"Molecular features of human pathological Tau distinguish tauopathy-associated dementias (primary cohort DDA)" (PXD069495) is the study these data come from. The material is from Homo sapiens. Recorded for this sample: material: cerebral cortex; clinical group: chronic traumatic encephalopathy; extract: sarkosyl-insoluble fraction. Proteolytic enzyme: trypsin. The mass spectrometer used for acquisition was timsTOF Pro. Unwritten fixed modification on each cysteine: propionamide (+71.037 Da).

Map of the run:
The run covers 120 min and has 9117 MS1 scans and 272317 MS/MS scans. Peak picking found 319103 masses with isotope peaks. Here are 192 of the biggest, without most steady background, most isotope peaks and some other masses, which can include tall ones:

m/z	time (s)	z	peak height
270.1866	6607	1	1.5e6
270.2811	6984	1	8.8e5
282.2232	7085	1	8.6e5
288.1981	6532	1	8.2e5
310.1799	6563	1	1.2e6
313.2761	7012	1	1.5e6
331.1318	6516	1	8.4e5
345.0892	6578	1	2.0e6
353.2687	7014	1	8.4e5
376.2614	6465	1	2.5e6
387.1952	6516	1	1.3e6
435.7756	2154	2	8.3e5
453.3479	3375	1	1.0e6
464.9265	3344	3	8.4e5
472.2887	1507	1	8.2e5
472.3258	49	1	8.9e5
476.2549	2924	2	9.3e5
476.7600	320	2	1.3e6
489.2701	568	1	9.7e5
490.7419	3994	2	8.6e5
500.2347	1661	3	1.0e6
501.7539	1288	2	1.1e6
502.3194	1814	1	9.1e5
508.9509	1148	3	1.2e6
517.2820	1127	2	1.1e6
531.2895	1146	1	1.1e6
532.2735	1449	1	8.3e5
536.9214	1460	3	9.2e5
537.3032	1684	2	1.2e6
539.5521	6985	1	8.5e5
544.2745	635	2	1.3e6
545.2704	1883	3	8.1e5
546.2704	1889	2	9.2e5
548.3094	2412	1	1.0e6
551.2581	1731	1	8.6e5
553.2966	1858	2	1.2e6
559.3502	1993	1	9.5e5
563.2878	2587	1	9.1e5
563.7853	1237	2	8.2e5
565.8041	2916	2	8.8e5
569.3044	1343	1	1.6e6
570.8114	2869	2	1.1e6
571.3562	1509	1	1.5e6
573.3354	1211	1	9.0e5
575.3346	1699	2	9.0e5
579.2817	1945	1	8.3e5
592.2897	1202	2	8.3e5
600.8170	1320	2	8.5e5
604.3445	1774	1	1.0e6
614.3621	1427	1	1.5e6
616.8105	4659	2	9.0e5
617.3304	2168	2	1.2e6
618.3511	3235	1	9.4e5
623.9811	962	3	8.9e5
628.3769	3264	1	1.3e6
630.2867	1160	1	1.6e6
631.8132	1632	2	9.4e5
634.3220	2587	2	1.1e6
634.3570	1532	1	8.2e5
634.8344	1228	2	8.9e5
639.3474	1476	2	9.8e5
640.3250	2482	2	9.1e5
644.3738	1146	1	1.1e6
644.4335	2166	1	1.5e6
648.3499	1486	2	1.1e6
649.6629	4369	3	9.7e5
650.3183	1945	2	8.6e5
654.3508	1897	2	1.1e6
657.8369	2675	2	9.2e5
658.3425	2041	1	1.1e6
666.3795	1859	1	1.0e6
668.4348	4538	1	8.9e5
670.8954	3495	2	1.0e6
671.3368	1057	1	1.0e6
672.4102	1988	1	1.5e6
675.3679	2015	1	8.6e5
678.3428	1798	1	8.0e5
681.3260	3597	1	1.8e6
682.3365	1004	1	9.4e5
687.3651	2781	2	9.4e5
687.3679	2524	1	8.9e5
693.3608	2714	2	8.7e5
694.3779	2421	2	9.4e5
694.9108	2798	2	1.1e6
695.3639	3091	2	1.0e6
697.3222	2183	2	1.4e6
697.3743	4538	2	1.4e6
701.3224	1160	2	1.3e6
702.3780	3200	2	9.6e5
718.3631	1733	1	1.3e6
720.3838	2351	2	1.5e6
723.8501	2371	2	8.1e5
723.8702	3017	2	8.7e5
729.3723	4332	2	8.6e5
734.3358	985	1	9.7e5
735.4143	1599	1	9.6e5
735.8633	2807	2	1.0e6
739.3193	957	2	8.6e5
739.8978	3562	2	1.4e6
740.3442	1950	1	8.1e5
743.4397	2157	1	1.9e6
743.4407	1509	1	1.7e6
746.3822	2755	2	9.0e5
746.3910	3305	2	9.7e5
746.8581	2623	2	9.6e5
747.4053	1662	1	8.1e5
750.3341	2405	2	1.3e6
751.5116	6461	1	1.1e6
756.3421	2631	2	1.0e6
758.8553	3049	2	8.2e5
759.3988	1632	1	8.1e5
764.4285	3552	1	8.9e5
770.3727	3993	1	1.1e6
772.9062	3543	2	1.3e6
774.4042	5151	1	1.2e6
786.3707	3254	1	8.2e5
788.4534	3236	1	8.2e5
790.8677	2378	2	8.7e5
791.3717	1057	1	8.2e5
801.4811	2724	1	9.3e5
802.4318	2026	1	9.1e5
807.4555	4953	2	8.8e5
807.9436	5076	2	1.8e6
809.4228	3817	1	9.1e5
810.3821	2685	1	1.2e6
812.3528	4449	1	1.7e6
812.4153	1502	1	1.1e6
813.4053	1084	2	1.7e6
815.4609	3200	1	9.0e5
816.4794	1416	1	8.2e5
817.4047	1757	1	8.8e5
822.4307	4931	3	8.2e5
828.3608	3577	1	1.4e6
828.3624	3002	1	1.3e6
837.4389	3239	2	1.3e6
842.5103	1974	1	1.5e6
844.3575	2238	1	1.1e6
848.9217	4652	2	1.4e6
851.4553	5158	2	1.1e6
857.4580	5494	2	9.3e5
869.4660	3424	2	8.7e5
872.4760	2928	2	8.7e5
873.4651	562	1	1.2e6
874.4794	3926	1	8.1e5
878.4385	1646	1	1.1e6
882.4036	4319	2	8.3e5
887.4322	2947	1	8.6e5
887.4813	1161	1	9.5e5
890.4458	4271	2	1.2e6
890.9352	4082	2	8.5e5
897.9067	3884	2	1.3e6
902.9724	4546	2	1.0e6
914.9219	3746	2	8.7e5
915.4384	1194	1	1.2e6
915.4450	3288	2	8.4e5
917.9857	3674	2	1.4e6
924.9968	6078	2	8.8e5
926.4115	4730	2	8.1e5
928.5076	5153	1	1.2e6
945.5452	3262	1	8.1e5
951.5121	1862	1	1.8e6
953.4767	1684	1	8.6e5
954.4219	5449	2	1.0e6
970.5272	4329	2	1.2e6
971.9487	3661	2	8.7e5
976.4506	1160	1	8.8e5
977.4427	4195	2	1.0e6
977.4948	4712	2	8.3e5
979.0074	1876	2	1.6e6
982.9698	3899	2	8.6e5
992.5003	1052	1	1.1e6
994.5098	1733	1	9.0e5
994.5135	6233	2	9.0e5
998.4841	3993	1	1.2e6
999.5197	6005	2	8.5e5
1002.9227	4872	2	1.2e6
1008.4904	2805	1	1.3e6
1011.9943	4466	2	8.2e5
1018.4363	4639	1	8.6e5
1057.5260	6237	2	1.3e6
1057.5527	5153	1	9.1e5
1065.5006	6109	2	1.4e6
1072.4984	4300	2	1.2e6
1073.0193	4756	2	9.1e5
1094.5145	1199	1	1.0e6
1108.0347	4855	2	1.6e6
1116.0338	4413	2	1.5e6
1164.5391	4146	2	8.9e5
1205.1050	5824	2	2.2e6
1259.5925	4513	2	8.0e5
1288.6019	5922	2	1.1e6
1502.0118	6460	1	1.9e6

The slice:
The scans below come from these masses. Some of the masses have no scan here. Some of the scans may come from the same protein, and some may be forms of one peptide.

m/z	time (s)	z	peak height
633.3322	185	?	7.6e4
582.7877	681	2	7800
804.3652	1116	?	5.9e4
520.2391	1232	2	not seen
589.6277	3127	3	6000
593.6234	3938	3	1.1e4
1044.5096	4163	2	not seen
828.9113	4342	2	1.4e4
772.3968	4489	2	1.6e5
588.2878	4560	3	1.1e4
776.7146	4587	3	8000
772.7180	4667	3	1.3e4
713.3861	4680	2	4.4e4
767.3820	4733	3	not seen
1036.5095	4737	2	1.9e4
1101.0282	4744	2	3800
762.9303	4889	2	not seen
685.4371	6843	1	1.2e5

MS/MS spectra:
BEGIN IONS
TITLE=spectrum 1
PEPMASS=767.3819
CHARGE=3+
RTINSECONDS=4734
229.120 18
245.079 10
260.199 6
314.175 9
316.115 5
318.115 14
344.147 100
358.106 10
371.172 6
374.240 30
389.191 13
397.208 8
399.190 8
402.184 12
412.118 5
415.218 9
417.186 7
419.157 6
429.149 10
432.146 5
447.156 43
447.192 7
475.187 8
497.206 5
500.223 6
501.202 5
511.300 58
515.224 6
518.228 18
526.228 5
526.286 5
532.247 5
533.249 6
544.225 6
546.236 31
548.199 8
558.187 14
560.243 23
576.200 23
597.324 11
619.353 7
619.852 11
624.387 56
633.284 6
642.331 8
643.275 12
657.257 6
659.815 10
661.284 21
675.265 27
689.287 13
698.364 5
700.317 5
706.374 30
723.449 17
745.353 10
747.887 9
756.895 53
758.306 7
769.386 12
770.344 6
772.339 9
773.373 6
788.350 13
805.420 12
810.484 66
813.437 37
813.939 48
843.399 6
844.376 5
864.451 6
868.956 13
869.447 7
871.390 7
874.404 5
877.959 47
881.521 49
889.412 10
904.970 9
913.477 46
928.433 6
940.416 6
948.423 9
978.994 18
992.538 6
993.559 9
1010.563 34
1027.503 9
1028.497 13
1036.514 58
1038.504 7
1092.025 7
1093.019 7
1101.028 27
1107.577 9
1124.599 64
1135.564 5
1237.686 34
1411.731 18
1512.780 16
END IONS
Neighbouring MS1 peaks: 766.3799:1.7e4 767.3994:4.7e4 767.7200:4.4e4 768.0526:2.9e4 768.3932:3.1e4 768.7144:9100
Peak assignments: {"260.20": "y2 +LK", "374.24": "y3 +N", "511.30": "y4 +H", "624.39": "y5 +L", "723.45": "y6 +V", "810.48": "y7 +S", "881.52": "y8 +A", "1010.56": "y9 +E", "1124.60": "y10 +N", "1237.69": "y11 +L", "619.35": "y11(2+)", "1411.73": "y12 +C", "706.37": "y12(2+)", "1512.78": "y13 +T", "756.90": "y13(2+)", "813.44": "y14(2+) +L", "877.96": "y15(2+) +E", "913.48": "y16(2+) +A", "978.99": "y17(2+) +M", "1036.51": "y18(2+) +D", "1101.03": "y19(2+) +E", "229.12": "b2 +VE", "344.15": "b3 +D", "475.19": "b4 +M", "675.27": "b6 +AE", "788.35": "b7 +L", "889.41": "b8 +T", "992.54": "y9-18", "1107.58": "y10-17", "747.89": "y13-18(2+)", "868.96": "y15-18(2+)", "869.45": "y15-17(2+)", "904.97": "y16-17(2+)", "1027.50": "y18-18(2+)", "1092.03": "y19-18(2+)", "657.26": "b6-18", "770.34": "b7-18", "871.39": "b8-18", "447.19": "a4", "245.08": "int(ED)", "415.22": "int(AELT)", "447.16": "int(EDMA)", "518.23": "int(ELTC)", "619.85": "y11(2+)+i", "813.94": "y14(2+)+i"}
Sequence: VEDMAELTCLNEASVLHNLK - 99%

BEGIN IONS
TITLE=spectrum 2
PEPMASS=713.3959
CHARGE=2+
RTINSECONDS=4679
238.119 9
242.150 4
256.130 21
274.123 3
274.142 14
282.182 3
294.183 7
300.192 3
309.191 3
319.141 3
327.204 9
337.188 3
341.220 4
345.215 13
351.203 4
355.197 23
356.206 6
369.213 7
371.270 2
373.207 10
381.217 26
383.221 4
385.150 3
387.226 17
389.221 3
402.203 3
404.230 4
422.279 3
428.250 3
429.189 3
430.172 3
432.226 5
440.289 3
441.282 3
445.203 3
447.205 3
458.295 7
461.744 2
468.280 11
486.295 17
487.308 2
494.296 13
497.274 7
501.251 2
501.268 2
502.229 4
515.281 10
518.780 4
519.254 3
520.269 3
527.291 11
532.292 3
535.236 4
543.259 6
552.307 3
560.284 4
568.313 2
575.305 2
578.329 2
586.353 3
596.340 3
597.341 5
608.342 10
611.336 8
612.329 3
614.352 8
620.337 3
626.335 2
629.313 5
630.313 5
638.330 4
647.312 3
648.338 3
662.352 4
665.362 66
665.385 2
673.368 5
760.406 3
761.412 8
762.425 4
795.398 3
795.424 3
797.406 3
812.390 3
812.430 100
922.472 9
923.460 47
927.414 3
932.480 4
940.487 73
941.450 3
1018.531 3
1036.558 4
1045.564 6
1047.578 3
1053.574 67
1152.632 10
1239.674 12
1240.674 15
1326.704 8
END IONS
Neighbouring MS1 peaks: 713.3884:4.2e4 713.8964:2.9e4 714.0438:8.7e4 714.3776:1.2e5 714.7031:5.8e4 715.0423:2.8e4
Peak assignments: {"294.18": "y2 +FK", "381.22": "y3 +S", "494.30": "y4 +I", "608.34": "y5 +N", "665.36": "y6 +G", "812.43": "y7 +F", "940.49": "y8 +Q", "1053.57": "y9 +L", "527.29": "y9(2+)", "1152.63": "y10 +V", "1239.67": "y11 +S", "620.34": "y11(2+)", "1326.70": "y12 +S", "274.14": "b3 +VSS", "373.21": "b4 +V", "486.30": "b5 +L", "614.35": "b6 +Q", "761.41": "b7 +F", "932.48": "b9 +GN", "1045.56": "b10 +I", "648.34": "y6-17", "795.40": "y7-17", "922.47": "y8-18", "923.46": "y8-17", "461.74": "y8-18(2+)", "1036.56": "y9-17", "518.78": "y9-17(2+)", "568.31": "y10-17(2+)", "611.34": "y11-18(2+)", "256.13": "b3-18", "355.20": "b4-18", "468.28": "b5-18", "596.34": "b6-18", "345.22": "a4", "458.30": "a5", "586.35": "a6", "242.15": "int(LQ)", "282.18": "int(SVL-18)", "300.19": "int(SVL)", "319.14": "int(FGN)", "341.22": "int(VLQ)", "387.23": "int(SSVL)", "389.22": "int(LQF)", "428.25": "int(SVLQ)", "432.23": "int(FGNI)", "1240.67": "y11+i"}
Sequence: VSSVLQFGNISFK - 99%

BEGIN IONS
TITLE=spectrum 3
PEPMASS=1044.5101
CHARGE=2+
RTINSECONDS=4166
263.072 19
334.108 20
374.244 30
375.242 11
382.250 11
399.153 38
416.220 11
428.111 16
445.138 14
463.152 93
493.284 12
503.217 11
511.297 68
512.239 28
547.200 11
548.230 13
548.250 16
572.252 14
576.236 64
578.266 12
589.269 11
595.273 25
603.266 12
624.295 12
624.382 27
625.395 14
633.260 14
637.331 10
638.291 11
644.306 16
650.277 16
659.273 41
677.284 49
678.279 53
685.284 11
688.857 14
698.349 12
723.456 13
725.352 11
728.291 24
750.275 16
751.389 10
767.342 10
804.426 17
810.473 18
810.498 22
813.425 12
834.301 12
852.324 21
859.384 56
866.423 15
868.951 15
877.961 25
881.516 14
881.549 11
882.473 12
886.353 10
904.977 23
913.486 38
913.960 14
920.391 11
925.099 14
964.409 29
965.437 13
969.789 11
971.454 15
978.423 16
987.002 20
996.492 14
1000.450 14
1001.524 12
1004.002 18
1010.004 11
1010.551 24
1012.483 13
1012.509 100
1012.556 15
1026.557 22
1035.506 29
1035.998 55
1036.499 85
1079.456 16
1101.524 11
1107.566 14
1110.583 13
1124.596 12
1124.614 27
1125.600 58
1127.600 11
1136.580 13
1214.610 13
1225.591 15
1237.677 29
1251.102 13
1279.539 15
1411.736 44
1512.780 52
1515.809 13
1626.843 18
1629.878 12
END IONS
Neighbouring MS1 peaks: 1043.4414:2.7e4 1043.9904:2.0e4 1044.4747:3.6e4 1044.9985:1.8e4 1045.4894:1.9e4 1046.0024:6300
Compared with scan 1, the neutral mass is about 212.12 Da lighter. Recurring here: scan 1's y9, y10, y11, y12, y13, y14(2+), y15(2+) and y16(2+). Shifted by that mass: scan 1's b4 to 263.07 (b2 here), b6 to 463.15 (b4 here), b7 to 576.24 (b5 here), b8 to 677.28 (b6 here).
Peak assignments: {"374.24": "y3 +NLK", "511.30": "y4 +H", "624.38": "y5 +L", "723.46": "y6 +V", "810.47": "y7 +S", "881.52": "y8 +A", "1010.55": "y9 +E", "1124.61": "y10 +N", "1237.68": "y11 +L", "1411.74": "y12 +C", "1512.78": "y13 +T", "813.43": "y14(2+) +L", "877.96": "y15(2+) +E", "913.49": "y16(2+) +A", "987.00": "y17(2+) +M[Oxidation]", "263.07": "b2 +DM[Oxidation]", "334.11": "b3 +A", "463.15": "b4 +E", "576.24": "b5 +L", "677.28": "b6 +T", "964.41": "b8 +CL", "971.45": "b17(2+)", "1107.57": "y10-17", "804.43": "y14-18(2+)", "868.95": "y15-18(2+)", "904.98": "y16-17(2+)", "399.15": "b4-64", "445.14": "b4-18", "512.24": "b5-64", "659.27": "b6-18", "1012.51": "p-64(2+)", "1035.51": "p-18(2+)", "1036.00": "p-17(2+)", "1036.50": "p-17(2+)+i"}
Sequence: DM[Oxidation]AELTCLNEASVLHNLK - 99%

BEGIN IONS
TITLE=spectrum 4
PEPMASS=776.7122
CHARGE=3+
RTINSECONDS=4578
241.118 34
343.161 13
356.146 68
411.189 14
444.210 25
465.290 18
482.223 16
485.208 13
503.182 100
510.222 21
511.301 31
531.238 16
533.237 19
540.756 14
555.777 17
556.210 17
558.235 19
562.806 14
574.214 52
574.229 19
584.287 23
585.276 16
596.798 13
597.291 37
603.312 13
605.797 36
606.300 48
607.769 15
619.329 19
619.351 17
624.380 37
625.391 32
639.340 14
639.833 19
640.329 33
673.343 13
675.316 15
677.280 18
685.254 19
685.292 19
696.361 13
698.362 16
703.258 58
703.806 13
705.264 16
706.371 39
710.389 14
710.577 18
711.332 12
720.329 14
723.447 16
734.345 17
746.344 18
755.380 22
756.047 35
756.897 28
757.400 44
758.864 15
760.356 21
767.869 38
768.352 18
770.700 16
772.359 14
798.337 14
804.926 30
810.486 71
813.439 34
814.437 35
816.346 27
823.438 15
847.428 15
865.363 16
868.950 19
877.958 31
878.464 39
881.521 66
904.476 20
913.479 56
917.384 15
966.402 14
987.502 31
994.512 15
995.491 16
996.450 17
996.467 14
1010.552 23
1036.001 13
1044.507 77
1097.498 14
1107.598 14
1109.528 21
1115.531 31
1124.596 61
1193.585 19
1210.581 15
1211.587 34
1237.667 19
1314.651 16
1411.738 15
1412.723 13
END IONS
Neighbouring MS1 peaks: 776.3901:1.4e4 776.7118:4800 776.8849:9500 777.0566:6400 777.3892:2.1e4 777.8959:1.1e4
Compared with scan 1, this peptide measures about 27.99 Da heavier. Shared peaks include scan 1's y11, y11(2+), y12, y12(2+), y13(2+), y14(2+), y15(2+) and y16(2+). Moved by the same mass: scan 1's b4 to 503.18, b6 to 703.26, b7 to 816.35, b8 to 917.38.
Peak assignments: {"511.30": "y4", "624.38": "y5 +L", "723.45": "y6 +V", "810.49": "y7 +S", "881.52": "y8 +A", "1010.55": "y9 +E", "1124.60": "y10 +N", "562.81": "y10(2+)", "1237.67": "y11 +L", "619.35": "y11(2+)", "1411.74": "y12 +C", "706.37": "y12(2+)", "756.90": "y13(2+) +T", "813.44": "y14(2+) +L", "877.96": "y15(2+) +E", "913.48": "y16(2+) +A", "503.18": "b4", "574.21": "b5 +A", "703.26": "b6 +E", "816.35": "b7 +L", "917.38": "b8 +T", "1107.60": "y10-17", "804.93": "y14-17(2+)", "868.95": "y15-18(2+)", "904.48": "y16-18(2+)", "556.21": "b5-18", "685.25": "b6-18", "798.34": "b7-18", "770.70": "p-18(3+)", "757.40": "y13(2+)+i", "878.46": "y15(2+)+i"}
Sequence: [Formyl]-VEDMAELTCLNEASVLHNLK - 70%

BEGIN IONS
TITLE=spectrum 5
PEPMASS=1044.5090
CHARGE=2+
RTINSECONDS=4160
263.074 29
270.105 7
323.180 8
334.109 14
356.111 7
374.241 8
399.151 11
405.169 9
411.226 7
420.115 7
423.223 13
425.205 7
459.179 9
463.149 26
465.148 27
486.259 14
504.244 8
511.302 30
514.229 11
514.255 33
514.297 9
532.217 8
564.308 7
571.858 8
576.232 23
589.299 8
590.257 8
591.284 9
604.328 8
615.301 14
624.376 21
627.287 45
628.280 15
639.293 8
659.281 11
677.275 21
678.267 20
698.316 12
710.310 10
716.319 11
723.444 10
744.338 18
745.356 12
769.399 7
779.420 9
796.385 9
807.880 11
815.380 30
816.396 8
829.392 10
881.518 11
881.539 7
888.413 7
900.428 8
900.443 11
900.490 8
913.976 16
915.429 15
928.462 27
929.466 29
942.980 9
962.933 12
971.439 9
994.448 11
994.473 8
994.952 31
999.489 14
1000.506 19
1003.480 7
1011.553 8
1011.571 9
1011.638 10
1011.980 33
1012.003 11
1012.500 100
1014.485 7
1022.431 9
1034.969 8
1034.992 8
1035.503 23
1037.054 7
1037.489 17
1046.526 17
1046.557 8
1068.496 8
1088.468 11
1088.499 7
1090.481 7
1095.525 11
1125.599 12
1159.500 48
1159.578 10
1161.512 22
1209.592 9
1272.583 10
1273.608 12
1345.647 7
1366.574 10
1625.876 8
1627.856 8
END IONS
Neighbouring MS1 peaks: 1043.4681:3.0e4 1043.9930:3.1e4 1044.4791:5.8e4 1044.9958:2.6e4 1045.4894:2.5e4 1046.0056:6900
The same precursor as scan 3 and at about the same time. Recurring here: that scan's b5, b6, b17(2+), y3, y4, y5, y6 and y8.
Peak assignments: {"374.24": "y3 +NLK", "511.30": "y4 +H", "624.38": "y5 +L", "723.44": "y6 +V", "881.52": "y8 +AS", "1625.88": "y14", "263.07": "b2 +DM[Oxidation]", "334.11": "b3 +A", "463.15": "b4 +E", "576.23": "b5 +L", "677.28": "b6 +T", "971.44": "b17(2+)", "399.15": "b4-64", "659.28": "b6-18", "962.93": "b17-17(2+)", "1035.50": "p-18(2+)"}
Sequence: DM[Oxidation]AELTCLNEASVLHNLK - 99%

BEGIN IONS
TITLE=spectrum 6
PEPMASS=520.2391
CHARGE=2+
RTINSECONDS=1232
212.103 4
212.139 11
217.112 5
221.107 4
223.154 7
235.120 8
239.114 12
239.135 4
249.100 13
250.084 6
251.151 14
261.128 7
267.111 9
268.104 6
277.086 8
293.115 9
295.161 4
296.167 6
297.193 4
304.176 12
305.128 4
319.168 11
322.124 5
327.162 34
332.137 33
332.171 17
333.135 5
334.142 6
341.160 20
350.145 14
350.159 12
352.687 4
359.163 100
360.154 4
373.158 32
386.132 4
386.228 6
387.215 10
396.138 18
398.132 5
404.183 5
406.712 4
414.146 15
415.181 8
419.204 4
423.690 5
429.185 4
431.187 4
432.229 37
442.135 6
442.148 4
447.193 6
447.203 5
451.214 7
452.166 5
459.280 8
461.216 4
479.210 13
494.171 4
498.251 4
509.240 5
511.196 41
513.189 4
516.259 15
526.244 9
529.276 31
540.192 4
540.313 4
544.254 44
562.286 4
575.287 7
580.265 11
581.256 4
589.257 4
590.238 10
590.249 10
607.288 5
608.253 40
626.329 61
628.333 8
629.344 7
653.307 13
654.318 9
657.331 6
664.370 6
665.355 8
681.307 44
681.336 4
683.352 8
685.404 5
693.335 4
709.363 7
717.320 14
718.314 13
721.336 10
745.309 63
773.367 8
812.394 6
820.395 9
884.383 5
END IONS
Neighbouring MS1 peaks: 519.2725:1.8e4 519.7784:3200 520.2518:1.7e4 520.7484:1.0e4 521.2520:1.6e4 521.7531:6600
Peak assignments: {"295.16": "y2 +IY", "432.23": "y3 +H", "529.28": "y4 +P", "626.33": "y5 +P", "773.37": "y6 +M[Oxidation]", "267.11": "b2 +HE", "414.15": "b3 +M[Oxidation]", "511.20": "b4 +P", "608.25": "b5 +P", "745.31": "b6 +H", "373.16": "b6(2+)", "709.36": "y6-64", "884.38": "y7-18", "249.10": "b2-18", "350.15": "b3-64", "396.14": "b3-18", "447.20": "b4-64", "544.25": "b5-64", "590.24": "b5-18", "681.31": "b6-64", "239.11": "a2", "717.32": "a6", "332.17": "int(PPH)", "479.21": "int(M[Oxidation]PPH)"}
Sequence: HEM[Oxidation]PPHIY - 95%

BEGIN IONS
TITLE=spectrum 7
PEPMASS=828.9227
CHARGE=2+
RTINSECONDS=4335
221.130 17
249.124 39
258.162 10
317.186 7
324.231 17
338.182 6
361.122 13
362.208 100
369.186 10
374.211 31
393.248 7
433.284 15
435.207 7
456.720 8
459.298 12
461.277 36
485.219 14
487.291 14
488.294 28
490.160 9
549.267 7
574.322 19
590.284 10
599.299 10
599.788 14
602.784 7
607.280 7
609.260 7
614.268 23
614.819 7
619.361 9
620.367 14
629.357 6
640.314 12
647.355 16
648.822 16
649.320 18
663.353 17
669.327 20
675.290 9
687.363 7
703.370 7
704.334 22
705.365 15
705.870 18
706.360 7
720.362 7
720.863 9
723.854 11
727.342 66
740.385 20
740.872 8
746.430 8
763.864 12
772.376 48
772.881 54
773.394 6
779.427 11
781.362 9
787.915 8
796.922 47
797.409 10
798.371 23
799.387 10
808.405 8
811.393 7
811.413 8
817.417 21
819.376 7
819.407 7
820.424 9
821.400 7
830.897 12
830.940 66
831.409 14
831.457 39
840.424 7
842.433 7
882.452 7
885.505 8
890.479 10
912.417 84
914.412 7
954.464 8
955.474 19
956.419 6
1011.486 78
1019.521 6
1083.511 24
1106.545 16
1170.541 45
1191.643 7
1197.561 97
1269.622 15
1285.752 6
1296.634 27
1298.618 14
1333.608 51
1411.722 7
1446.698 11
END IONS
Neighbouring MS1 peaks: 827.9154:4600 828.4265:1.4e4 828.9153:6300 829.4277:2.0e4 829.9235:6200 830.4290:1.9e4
Peak assignments: {"338.18": "y2 +YR", "485.22": "y3 +M[Oxidation]", "614.27": "y4 +E", "727.34": "y5 +I", "840.42": "y6 +I", "954.46": "y7 +N", "1083.51": "y8 +E", "1170.54": "y9 +S", "1333.61": "y10 +Y", "1446.70": "y11 +I", "723.85": "y11(2+)", "772.38": "y12(2+) +P", "324.23": "b3 +LPI", "487.29": "b4 +Y", "574.32": "b5 +S", "703.37": "b6 +E", "817.42": "b7 +N", "1019.52": "y8-64", "1106.55": "y9-64", "763.86": "y12-17(2+)", "799.39": "b7-18", "459.30": "a4", "796.92": "p-64(2+)", "590.28": "int(PIYSE)", "772.88": "y12(2+)+i"}
Sequence: LPIYSENIIEM[Oxidation]YR - 99%

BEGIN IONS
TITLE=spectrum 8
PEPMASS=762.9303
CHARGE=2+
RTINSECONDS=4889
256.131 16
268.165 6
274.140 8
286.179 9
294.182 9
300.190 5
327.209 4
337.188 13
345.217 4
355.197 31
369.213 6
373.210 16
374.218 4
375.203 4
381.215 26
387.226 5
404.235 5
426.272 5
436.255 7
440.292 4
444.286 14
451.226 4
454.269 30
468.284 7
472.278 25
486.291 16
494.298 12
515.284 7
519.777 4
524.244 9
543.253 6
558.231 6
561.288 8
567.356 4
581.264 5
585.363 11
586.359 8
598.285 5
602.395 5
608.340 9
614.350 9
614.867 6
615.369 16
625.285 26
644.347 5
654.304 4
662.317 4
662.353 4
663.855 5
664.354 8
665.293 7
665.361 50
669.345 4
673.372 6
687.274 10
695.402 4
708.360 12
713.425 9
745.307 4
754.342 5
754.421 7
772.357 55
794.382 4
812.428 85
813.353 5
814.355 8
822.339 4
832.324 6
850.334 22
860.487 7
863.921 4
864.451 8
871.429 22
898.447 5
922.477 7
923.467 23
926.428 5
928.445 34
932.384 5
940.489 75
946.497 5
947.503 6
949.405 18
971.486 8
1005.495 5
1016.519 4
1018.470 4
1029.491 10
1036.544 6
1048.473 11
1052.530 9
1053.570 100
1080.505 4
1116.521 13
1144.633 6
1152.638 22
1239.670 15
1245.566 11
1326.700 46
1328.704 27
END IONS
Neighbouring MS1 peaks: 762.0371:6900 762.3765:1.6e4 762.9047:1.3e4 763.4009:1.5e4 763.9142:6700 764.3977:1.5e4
Against scan 2, this peptide measures about 99.07 Da heavier. Shared peaks include that scan's y5, y6, y7, y8, y9, y10, y11 and y12. Moved by the same mass: that scan's b3 to 373.21 (b4 here), b4 to 472.28 (b5 here), b5 to 585.36 (b6 here), b6 to 713.43 (b7 here), b7 to 860.49 (b8 here).
Peak assignments: {"294.18": "y2 +FK", "381.22": "y3 +S", "494.30": "y4 +I", "608.34": "y5 +N", "665.36": "y6 +G", "812.43": "y7 +F", "940.49": "y8 +Q", "1053.57": "y9 +L", "1152.64": "y10 +V", "1239.67": "y11 +S", "1326.70": "y12 +S", "663.86": "y12(2+)", "286.18": "b3 +VVS", "373.21": "b4 +S", "472.28": "b5 +V", "585.36": "b6 +L", "713.43": "b7 +Q", "860.49": "b8 +F", "1144.63": "b11 +GNI", "922.48": "y8-18", "923.47": "y8-17", "1036.54": "y9-17", "268.17": "b3-18", "355.20": "b4-18", "454.27": "b5-18", "567.36": "b6-18", "695.40": "b7-18", "754.42": "p-17(2+)", "256.13": "int(VSS-18)", "274.14": "int(VSS)", "300.19": "int(SVL)", "387.23": "int(SSVL)"}
Sequence: VVSSVLQFGNISFK - 99%

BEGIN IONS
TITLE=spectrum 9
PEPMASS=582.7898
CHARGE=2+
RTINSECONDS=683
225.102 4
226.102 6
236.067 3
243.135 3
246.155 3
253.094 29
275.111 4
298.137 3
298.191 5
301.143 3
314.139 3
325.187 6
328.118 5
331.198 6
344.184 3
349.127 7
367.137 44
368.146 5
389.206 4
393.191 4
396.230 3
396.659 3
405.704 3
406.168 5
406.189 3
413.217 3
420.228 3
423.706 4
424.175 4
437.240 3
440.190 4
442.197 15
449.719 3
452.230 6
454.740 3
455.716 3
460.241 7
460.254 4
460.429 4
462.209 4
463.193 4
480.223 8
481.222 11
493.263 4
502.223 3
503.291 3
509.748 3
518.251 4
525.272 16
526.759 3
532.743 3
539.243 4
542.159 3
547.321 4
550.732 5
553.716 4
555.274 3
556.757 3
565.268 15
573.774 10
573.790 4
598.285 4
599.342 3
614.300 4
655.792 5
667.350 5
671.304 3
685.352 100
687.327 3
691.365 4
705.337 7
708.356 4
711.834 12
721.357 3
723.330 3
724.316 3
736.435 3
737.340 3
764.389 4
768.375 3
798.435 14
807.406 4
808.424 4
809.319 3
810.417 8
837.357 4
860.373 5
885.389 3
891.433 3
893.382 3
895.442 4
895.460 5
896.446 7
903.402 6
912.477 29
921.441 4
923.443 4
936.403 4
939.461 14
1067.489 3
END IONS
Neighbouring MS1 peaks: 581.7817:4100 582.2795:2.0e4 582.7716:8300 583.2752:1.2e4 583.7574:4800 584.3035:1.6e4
Peak assignments: {"331.20": "y3 +SPK", "460.24": "y4 +E", "685.35": "y6 +PQ", "798.44": "y7 +I", "912.48": "y8 +N", "525.27": "y9(2+) +H", "253.09": "b2 +DH", "367.14": "b3 +N", "480.22": "b4 +I", "705.34": "b6 +PQ", "667.35": "y6-18", "895.46": "y8-17", "349.13": "b3-18", "462.21": "b4-18", "463.19": "b4-17", "687.33": "b6-18", "903.40": "b8-18", "225.10": "a2", "573.77": "p-18(2+)", "325.19": "int(NIP)", "442.20": "int(PQES)"}
Sequence: DHNIPQESPK - 99%

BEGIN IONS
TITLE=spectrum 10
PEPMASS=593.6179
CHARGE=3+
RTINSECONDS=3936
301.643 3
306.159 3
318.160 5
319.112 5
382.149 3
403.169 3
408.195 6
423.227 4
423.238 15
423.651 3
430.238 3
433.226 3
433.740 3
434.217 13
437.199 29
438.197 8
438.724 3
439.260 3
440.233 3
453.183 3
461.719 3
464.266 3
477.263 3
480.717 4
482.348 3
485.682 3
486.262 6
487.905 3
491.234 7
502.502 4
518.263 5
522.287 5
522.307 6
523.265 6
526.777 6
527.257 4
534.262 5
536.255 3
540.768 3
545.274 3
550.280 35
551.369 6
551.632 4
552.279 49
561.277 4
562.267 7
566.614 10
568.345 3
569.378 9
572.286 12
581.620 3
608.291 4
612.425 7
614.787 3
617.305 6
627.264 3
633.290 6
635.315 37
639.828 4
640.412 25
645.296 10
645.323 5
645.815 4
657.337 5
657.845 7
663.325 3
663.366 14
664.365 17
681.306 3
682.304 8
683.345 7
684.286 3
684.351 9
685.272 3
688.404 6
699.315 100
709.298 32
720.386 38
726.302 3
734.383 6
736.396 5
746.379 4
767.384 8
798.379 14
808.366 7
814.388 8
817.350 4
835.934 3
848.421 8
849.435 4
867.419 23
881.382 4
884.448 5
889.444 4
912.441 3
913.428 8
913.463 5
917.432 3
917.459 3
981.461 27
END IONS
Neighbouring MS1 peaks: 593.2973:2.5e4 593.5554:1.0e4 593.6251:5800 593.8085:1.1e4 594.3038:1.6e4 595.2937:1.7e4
Peak assignments: {"423.24": "y3 +FTR", "552.28": "y4 +E", "699.32": "y5 +M[Oxidation]", "798.38": "y6 +V", "912.44": "y7 +N", "453.18": "b3 +[Formyl]-LCH", "867.42": "b7", "434.22": "b7(2+)", "981.46": "b8 +N", "491.23": "b8(2+)", "540.77": "b9(2+) +V", "534.26": "y4-18", "635.32": "y5-64", "681.31": "y5-18", "734.38": "y6-64", "848.42": "y7-64", "572.29": "p-64(3+)"}
Sequence: [Formyl]-LCHLLGMNVM[Oxidation]EFTR - 30%

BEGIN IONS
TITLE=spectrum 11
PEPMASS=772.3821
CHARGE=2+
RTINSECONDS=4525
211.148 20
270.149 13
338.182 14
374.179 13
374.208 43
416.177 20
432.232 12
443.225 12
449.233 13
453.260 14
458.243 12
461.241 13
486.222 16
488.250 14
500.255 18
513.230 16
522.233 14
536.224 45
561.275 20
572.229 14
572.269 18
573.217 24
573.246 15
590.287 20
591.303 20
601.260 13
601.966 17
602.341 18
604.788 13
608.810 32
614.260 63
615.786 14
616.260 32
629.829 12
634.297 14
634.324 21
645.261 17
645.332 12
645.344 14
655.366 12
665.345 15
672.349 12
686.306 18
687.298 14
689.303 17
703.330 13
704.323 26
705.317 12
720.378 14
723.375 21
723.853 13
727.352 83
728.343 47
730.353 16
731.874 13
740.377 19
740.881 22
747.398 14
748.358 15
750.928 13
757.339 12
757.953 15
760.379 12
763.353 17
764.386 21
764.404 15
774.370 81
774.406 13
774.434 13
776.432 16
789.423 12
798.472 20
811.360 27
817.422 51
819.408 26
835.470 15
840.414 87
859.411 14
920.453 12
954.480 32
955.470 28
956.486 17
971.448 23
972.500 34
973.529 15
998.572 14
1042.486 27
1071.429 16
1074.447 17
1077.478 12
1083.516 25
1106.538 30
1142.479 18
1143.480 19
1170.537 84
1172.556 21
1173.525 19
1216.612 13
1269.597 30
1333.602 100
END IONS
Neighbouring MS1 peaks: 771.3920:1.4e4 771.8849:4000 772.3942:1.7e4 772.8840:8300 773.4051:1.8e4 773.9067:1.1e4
Against scan 7, this peptide measures about 113.08 Da lighter. The peaks in common include scan 7's y4, y5, y6, y7, y8, y9, y10 and y11(2+). Shifted by that mass: scan 7's b4 to 374.21 (b3 here), b5 to 461.24 (b4 here), b6 to 590.29 (b5 here), b7 to 704.32 (b6 here).
Peak assignments: {"338.18": "y2 +YR", "614.26": "y4 +EM[Oxidation]", "727.35": "y5 +I", "840.41": "y6 +I", "954.48": "y7 +N", "1083.52": "y8 +E", "1170.54": "y9 +S", "1333.60": "y10 +Y", "723.85": "y11(2+) +I", "374.21": "b3 +PIY", "461.24": "b4 +S", "590.29": "b5 +E", "704.32": "b6 +N", "817.42": "b7 +I", "776.43": "y6-64", "443.23": "b4-18", "572.27": "b5-18", "686.31": "b6-18", "687.30": "b6-17", "740.38": "p-64(2+)", "740.88": "p-64(2+)+i"}
Sequence: PIYSENIIEM[Oxidation]YR - 99%

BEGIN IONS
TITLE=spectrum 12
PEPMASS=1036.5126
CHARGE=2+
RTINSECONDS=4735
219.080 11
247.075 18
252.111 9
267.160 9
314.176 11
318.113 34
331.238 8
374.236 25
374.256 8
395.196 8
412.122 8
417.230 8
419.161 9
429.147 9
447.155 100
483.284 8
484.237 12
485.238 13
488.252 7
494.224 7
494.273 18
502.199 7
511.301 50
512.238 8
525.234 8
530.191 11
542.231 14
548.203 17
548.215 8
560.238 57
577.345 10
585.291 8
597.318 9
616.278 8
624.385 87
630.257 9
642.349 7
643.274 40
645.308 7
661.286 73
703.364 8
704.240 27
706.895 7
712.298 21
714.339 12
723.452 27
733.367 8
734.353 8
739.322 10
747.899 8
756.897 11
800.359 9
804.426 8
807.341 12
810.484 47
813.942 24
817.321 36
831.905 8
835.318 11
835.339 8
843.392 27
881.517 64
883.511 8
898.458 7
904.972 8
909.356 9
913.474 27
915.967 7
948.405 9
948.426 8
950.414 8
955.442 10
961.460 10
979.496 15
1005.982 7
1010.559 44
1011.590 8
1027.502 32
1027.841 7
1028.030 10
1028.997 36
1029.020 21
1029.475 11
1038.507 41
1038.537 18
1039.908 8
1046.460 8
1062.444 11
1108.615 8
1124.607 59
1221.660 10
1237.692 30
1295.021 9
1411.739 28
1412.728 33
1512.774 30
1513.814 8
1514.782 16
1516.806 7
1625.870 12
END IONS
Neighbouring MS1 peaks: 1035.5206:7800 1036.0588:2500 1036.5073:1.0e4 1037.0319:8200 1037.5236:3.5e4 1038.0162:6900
Against scan 5, the neutral mass is about 15.99 Da lighter. Shared peaks include that scan's y3, y4, y5, y6, y8 and y14. Moved by the same mass: that scan's b2 to 247.08, b3 to 318.11, b4 to 447.16, b5 to 560.24, b6 to 661.29.
Peak assignments: {"374.24": "y3 +NLK", "511.30": "y4 +H", "624.39": "y5 +L", "723.45": "y6 +V", "810.48": "y7 +S", "881.52": "y8 +A", "1010.56": "y9 +E", "1124.61": "y10 +N", "1237.69": "y11 +L", "1411.74": "y12 +C", "1512.77": "y13 +T", "756.90": "y13(2+)", "1625.87": "y14 +L", "913.47": "y16(2+) +AE", "247.08": "b2 +DM", "318.11": "b3 +A", "447.16": "b4 +E", "560.24": "b5 +L", "661.29": "b6 +T", "835.34": "b7 +C", "948.43": "b8 +L", "494.27": "y4-17", "747.90": "y13-18(2+)", "804.43": "y14-18(2+)", "904.97": "y16-17(2+)", "429.15": "b4-18", "542.23": "b5-18", "643.27": "b6-18", "817.32": "b7-18", "219.08": "a2", "419.16": "a4", "807.34": "a7", "1027.50": "p-18(2+)", "252.11": "int(HN)"}
Sequence: DMAELTCLNEASVLHNLK - 99%

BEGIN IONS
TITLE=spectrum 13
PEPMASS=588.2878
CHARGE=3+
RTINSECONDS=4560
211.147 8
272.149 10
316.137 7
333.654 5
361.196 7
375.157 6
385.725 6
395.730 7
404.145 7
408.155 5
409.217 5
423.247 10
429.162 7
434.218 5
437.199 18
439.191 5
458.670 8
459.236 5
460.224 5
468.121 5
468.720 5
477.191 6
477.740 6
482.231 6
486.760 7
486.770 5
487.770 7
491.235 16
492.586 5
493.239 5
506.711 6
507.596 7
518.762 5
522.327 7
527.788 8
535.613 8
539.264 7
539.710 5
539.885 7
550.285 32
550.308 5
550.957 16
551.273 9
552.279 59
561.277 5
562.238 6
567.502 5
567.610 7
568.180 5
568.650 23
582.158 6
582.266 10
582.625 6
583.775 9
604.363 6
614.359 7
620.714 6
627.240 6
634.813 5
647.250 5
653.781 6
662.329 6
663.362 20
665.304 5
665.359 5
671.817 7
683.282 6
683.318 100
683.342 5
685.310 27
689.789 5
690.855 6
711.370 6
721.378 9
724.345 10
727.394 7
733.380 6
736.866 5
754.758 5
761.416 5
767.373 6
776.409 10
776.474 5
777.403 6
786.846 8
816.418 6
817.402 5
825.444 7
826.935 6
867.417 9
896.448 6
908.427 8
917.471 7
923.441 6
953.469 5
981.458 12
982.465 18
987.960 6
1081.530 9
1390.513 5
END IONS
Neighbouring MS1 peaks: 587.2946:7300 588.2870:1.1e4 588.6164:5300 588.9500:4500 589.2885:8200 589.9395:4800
Peak assignments: nothing assigned
Sequence: no confident match

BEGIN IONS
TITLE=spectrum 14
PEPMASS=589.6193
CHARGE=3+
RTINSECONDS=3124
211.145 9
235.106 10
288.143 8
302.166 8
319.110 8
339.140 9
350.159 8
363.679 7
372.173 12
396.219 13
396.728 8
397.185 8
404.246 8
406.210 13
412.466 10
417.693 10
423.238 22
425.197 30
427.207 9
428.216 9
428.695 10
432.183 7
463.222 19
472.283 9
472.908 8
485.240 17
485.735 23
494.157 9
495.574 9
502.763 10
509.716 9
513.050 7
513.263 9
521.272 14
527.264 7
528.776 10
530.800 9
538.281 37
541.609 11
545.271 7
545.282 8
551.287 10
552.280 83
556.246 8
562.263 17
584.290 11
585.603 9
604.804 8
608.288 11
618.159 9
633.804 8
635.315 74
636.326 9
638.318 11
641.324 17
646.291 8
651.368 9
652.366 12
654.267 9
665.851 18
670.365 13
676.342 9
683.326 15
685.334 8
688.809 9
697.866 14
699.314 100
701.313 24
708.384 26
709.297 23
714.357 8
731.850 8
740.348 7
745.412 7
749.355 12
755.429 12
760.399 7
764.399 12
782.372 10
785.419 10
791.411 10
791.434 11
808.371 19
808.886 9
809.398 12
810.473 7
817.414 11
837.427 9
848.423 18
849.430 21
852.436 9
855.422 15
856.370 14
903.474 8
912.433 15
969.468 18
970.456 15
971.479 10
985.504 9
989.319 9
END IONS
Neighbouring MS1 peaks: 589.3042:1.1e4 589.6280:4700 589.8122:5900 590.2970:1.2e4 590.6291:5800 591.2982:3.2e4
Peak assignments: {"423.24": "y3 +FTR", "552.28": "y4 +E", "699.31": "y5 +M[Oxidation]", "350.16": "y5(2+)", "912.43": "y7 +NV", "740.35": "y12(2+)", "288.14": "b2 +LC", "425.20": "b3 +H", "538.28": "b4 +L", "651.37": "b5 +L", "708.38": "b6 +G", "855.42": "b7 +M[Oxidation]", "428.22": "b7(2+)", "969.47": "b8 +N", "485.24": "b8(2+)", "608.29": "b10(2+) +VM[Oxidation]", "406.21": "y3-17", "635.32": "y5-64", "848.42": "y7-64", "731.85": "y12-17(2+)", "837.43": "b7-18", "319.11": "int(GM[Oxidation]N)"}
Sequence: LCHLLGM[Oxidation]NVM[Oxidation]EFTR - 99%

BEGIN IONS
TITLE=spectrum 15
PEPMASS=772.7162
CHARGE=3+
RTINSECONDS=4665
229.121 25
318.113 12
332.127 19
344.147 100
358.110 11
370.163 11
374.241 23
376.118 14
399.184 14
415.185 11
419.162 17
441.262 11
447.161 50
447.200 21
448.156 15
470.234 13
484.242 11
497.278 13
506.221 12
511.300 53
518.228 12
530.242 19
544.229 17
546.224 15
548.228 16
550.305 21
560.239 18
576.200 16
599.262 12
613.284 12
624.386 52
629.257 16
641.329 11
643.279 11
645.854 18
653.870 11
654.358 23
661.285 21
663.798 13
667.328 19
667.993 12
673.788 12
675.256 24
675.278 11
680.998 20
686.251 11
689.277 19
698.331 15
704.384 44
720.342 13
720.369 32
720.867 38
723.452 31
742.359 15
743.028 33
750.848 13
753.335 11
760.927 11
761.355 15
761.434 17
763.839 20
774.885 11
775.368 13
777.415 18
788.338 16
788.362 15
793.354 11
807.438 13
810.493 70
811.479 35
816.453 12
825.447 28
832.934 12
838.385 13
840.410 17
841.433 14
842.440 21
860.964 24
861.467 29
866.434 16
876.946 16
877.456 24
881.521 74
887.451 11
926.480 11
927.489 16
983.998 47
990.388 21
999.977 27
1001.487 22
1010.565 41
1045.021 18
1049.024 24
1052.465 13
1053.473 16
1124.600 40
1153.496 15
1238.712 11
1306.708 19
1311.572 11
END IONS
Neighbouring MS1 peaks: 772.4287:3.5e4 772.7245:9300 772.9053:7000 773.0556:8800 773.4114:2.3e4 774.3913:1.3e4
Against scan 1, this peptide measures about 16.00 Da heavier. Shared peaks include that scan's y3, y4, y5, y6, y7, y8, y9 and y10.
Peak assignments: {"374.24": "y3 +NLK", "511.30": "y4 +H", "624.39": "y5 +L", "723.45": "y6 +V", "810.49": "y7 +S", "881.52": "y8 +A", "441.26": "y8(2+)", "1010.57": "y9 +E", "1124.60": "y10 +N", "229.12": "b2 +VE", "344.15": "b3 +D", "497.28": "y9-17(2+)", "518.23": "int(ELTC)"}
Sequence: VEDM[Oxidation]AELTCLNEASVLHNLK - 98%

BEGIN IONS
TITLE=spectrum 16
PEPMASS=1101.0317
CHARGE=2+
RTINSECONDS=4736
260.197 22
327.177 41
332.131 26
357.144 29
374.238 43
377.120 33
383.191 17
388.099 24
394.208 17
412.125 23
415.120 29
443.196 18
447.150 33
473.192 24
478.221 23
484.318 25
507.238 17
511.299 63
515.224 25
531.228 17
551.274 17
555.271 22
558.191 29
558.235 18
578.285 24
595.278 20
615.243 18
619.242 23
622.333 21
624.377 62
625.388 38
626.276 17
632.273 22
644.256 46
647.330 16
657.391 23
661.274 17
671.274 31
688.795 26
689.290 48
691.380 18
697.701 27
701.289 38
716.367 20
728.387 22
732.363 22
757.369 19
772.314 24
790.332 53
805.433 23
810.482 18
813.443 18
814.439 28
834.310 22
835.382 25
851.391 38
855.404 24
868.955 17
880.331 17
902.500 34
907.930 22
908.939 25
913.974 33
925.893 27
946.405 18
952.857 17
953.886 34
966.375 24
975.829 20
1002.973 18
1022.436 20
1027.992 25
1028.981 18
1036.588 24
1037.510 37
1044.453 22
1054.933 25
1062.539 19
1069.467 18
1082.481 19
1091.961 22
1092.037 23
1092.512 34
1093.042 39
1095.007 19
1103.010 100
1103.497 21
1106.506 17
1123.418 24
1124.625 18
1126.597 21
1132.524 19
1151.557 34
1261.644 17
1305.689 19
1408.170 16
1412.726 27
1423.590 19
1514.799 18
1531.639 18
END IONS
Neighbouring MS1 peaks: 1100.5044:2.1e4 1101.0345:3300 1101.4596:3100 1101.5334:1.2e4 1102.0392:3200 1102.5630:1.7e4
Against scan 1, this peptide measures about 99.08 Da lighter. The peaks in common include scan 1's y2, y3, y4, y5, y7 and y14(2+). Moved by the same mass: that scan's b7 to 689.29 (b6 here), b8 to 790.33 (b7 here).
Peak assignments: {"260.20": "y2 +LK", "374.24": "y3 +N", "511.30": "y4 +H", "624.38": "y5 +L", "810.48": "y7 +SV", "1124.63": "y10 +NEA", "813.44": "y14(2+)", "447.15": "b4", "689.29": "b6 +EL", "790.33": "b7 +T", "1027.99": "b18(2+)", "868.96": "y15-18(2+)", "558.19": "b5-18", "671.27": "b6-18", "772.31": "b7-18", "1092.04": "p-18(2+)", "1092.51": "p-17(2+)", "531.23": "int(CLNE)"}
Sequence: EDMAELTCLNEASVLHNLK - 98%

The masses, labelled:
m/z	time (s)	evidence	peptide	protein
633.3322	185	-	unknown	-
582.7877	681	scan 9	DHNIPQESPK	a variant or close relative of MYH10
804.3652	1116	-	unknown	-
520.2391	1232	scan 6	HEM[Oxidation]PPHIY	MYH10 (or a close relative)
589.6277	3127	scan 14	LCHLLGM[Oxidation]NVM[Oxidation]EFTR	MYH10
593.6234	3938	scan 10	[Formyl]-LCHLLGMNVM[Oxidation]EFTR (only a guess)	MYH10, if the peptide is right
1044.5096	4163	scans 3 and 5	DM[Oxidation]AELTCLNEASVLHNLK	MYH10 (or a close relative)
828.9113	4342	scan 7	LPIYSENIIEM[Oxidation]YR	MYH10
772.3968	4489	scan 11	PIYSENIIEM[Oxidation]YR	MYH10
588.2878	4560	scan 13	unknown	-
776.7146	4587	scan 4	[Formyl]-VEDMAELTCLNEASVLHNLK (uncertain)	MYH10 (or a close relative), if the peptide is right
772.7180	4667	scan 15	VEDM[Oxidation]AELTCLNEASVLHNLK	MYH10 (or a close relative)
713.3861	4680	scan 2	VSSVLQFGNISFK	MYH10
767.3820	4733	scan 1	VEDMAELTCLNEASVLHNLK	MYH10 (or a close relative)
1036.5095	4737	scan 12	DMAELTCLNEASVLHNLK	MYH10 (or a close relative)
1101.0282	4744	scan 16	EDMAELTCLNEASVLHNLK	MYH10 (or a close relative)
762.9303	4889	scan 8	VVSSVLQFGNISFK	MYH10
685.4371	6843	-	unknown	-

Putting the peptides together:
- Scans 1, 2, 3, 5, 6, 7, 8, 9, 11, 12, 14, 15 and 16: 10 peptides of Myosin-10 (MYH10, P35580) or of its close relatives. Scans 4 and 10 may belong here too.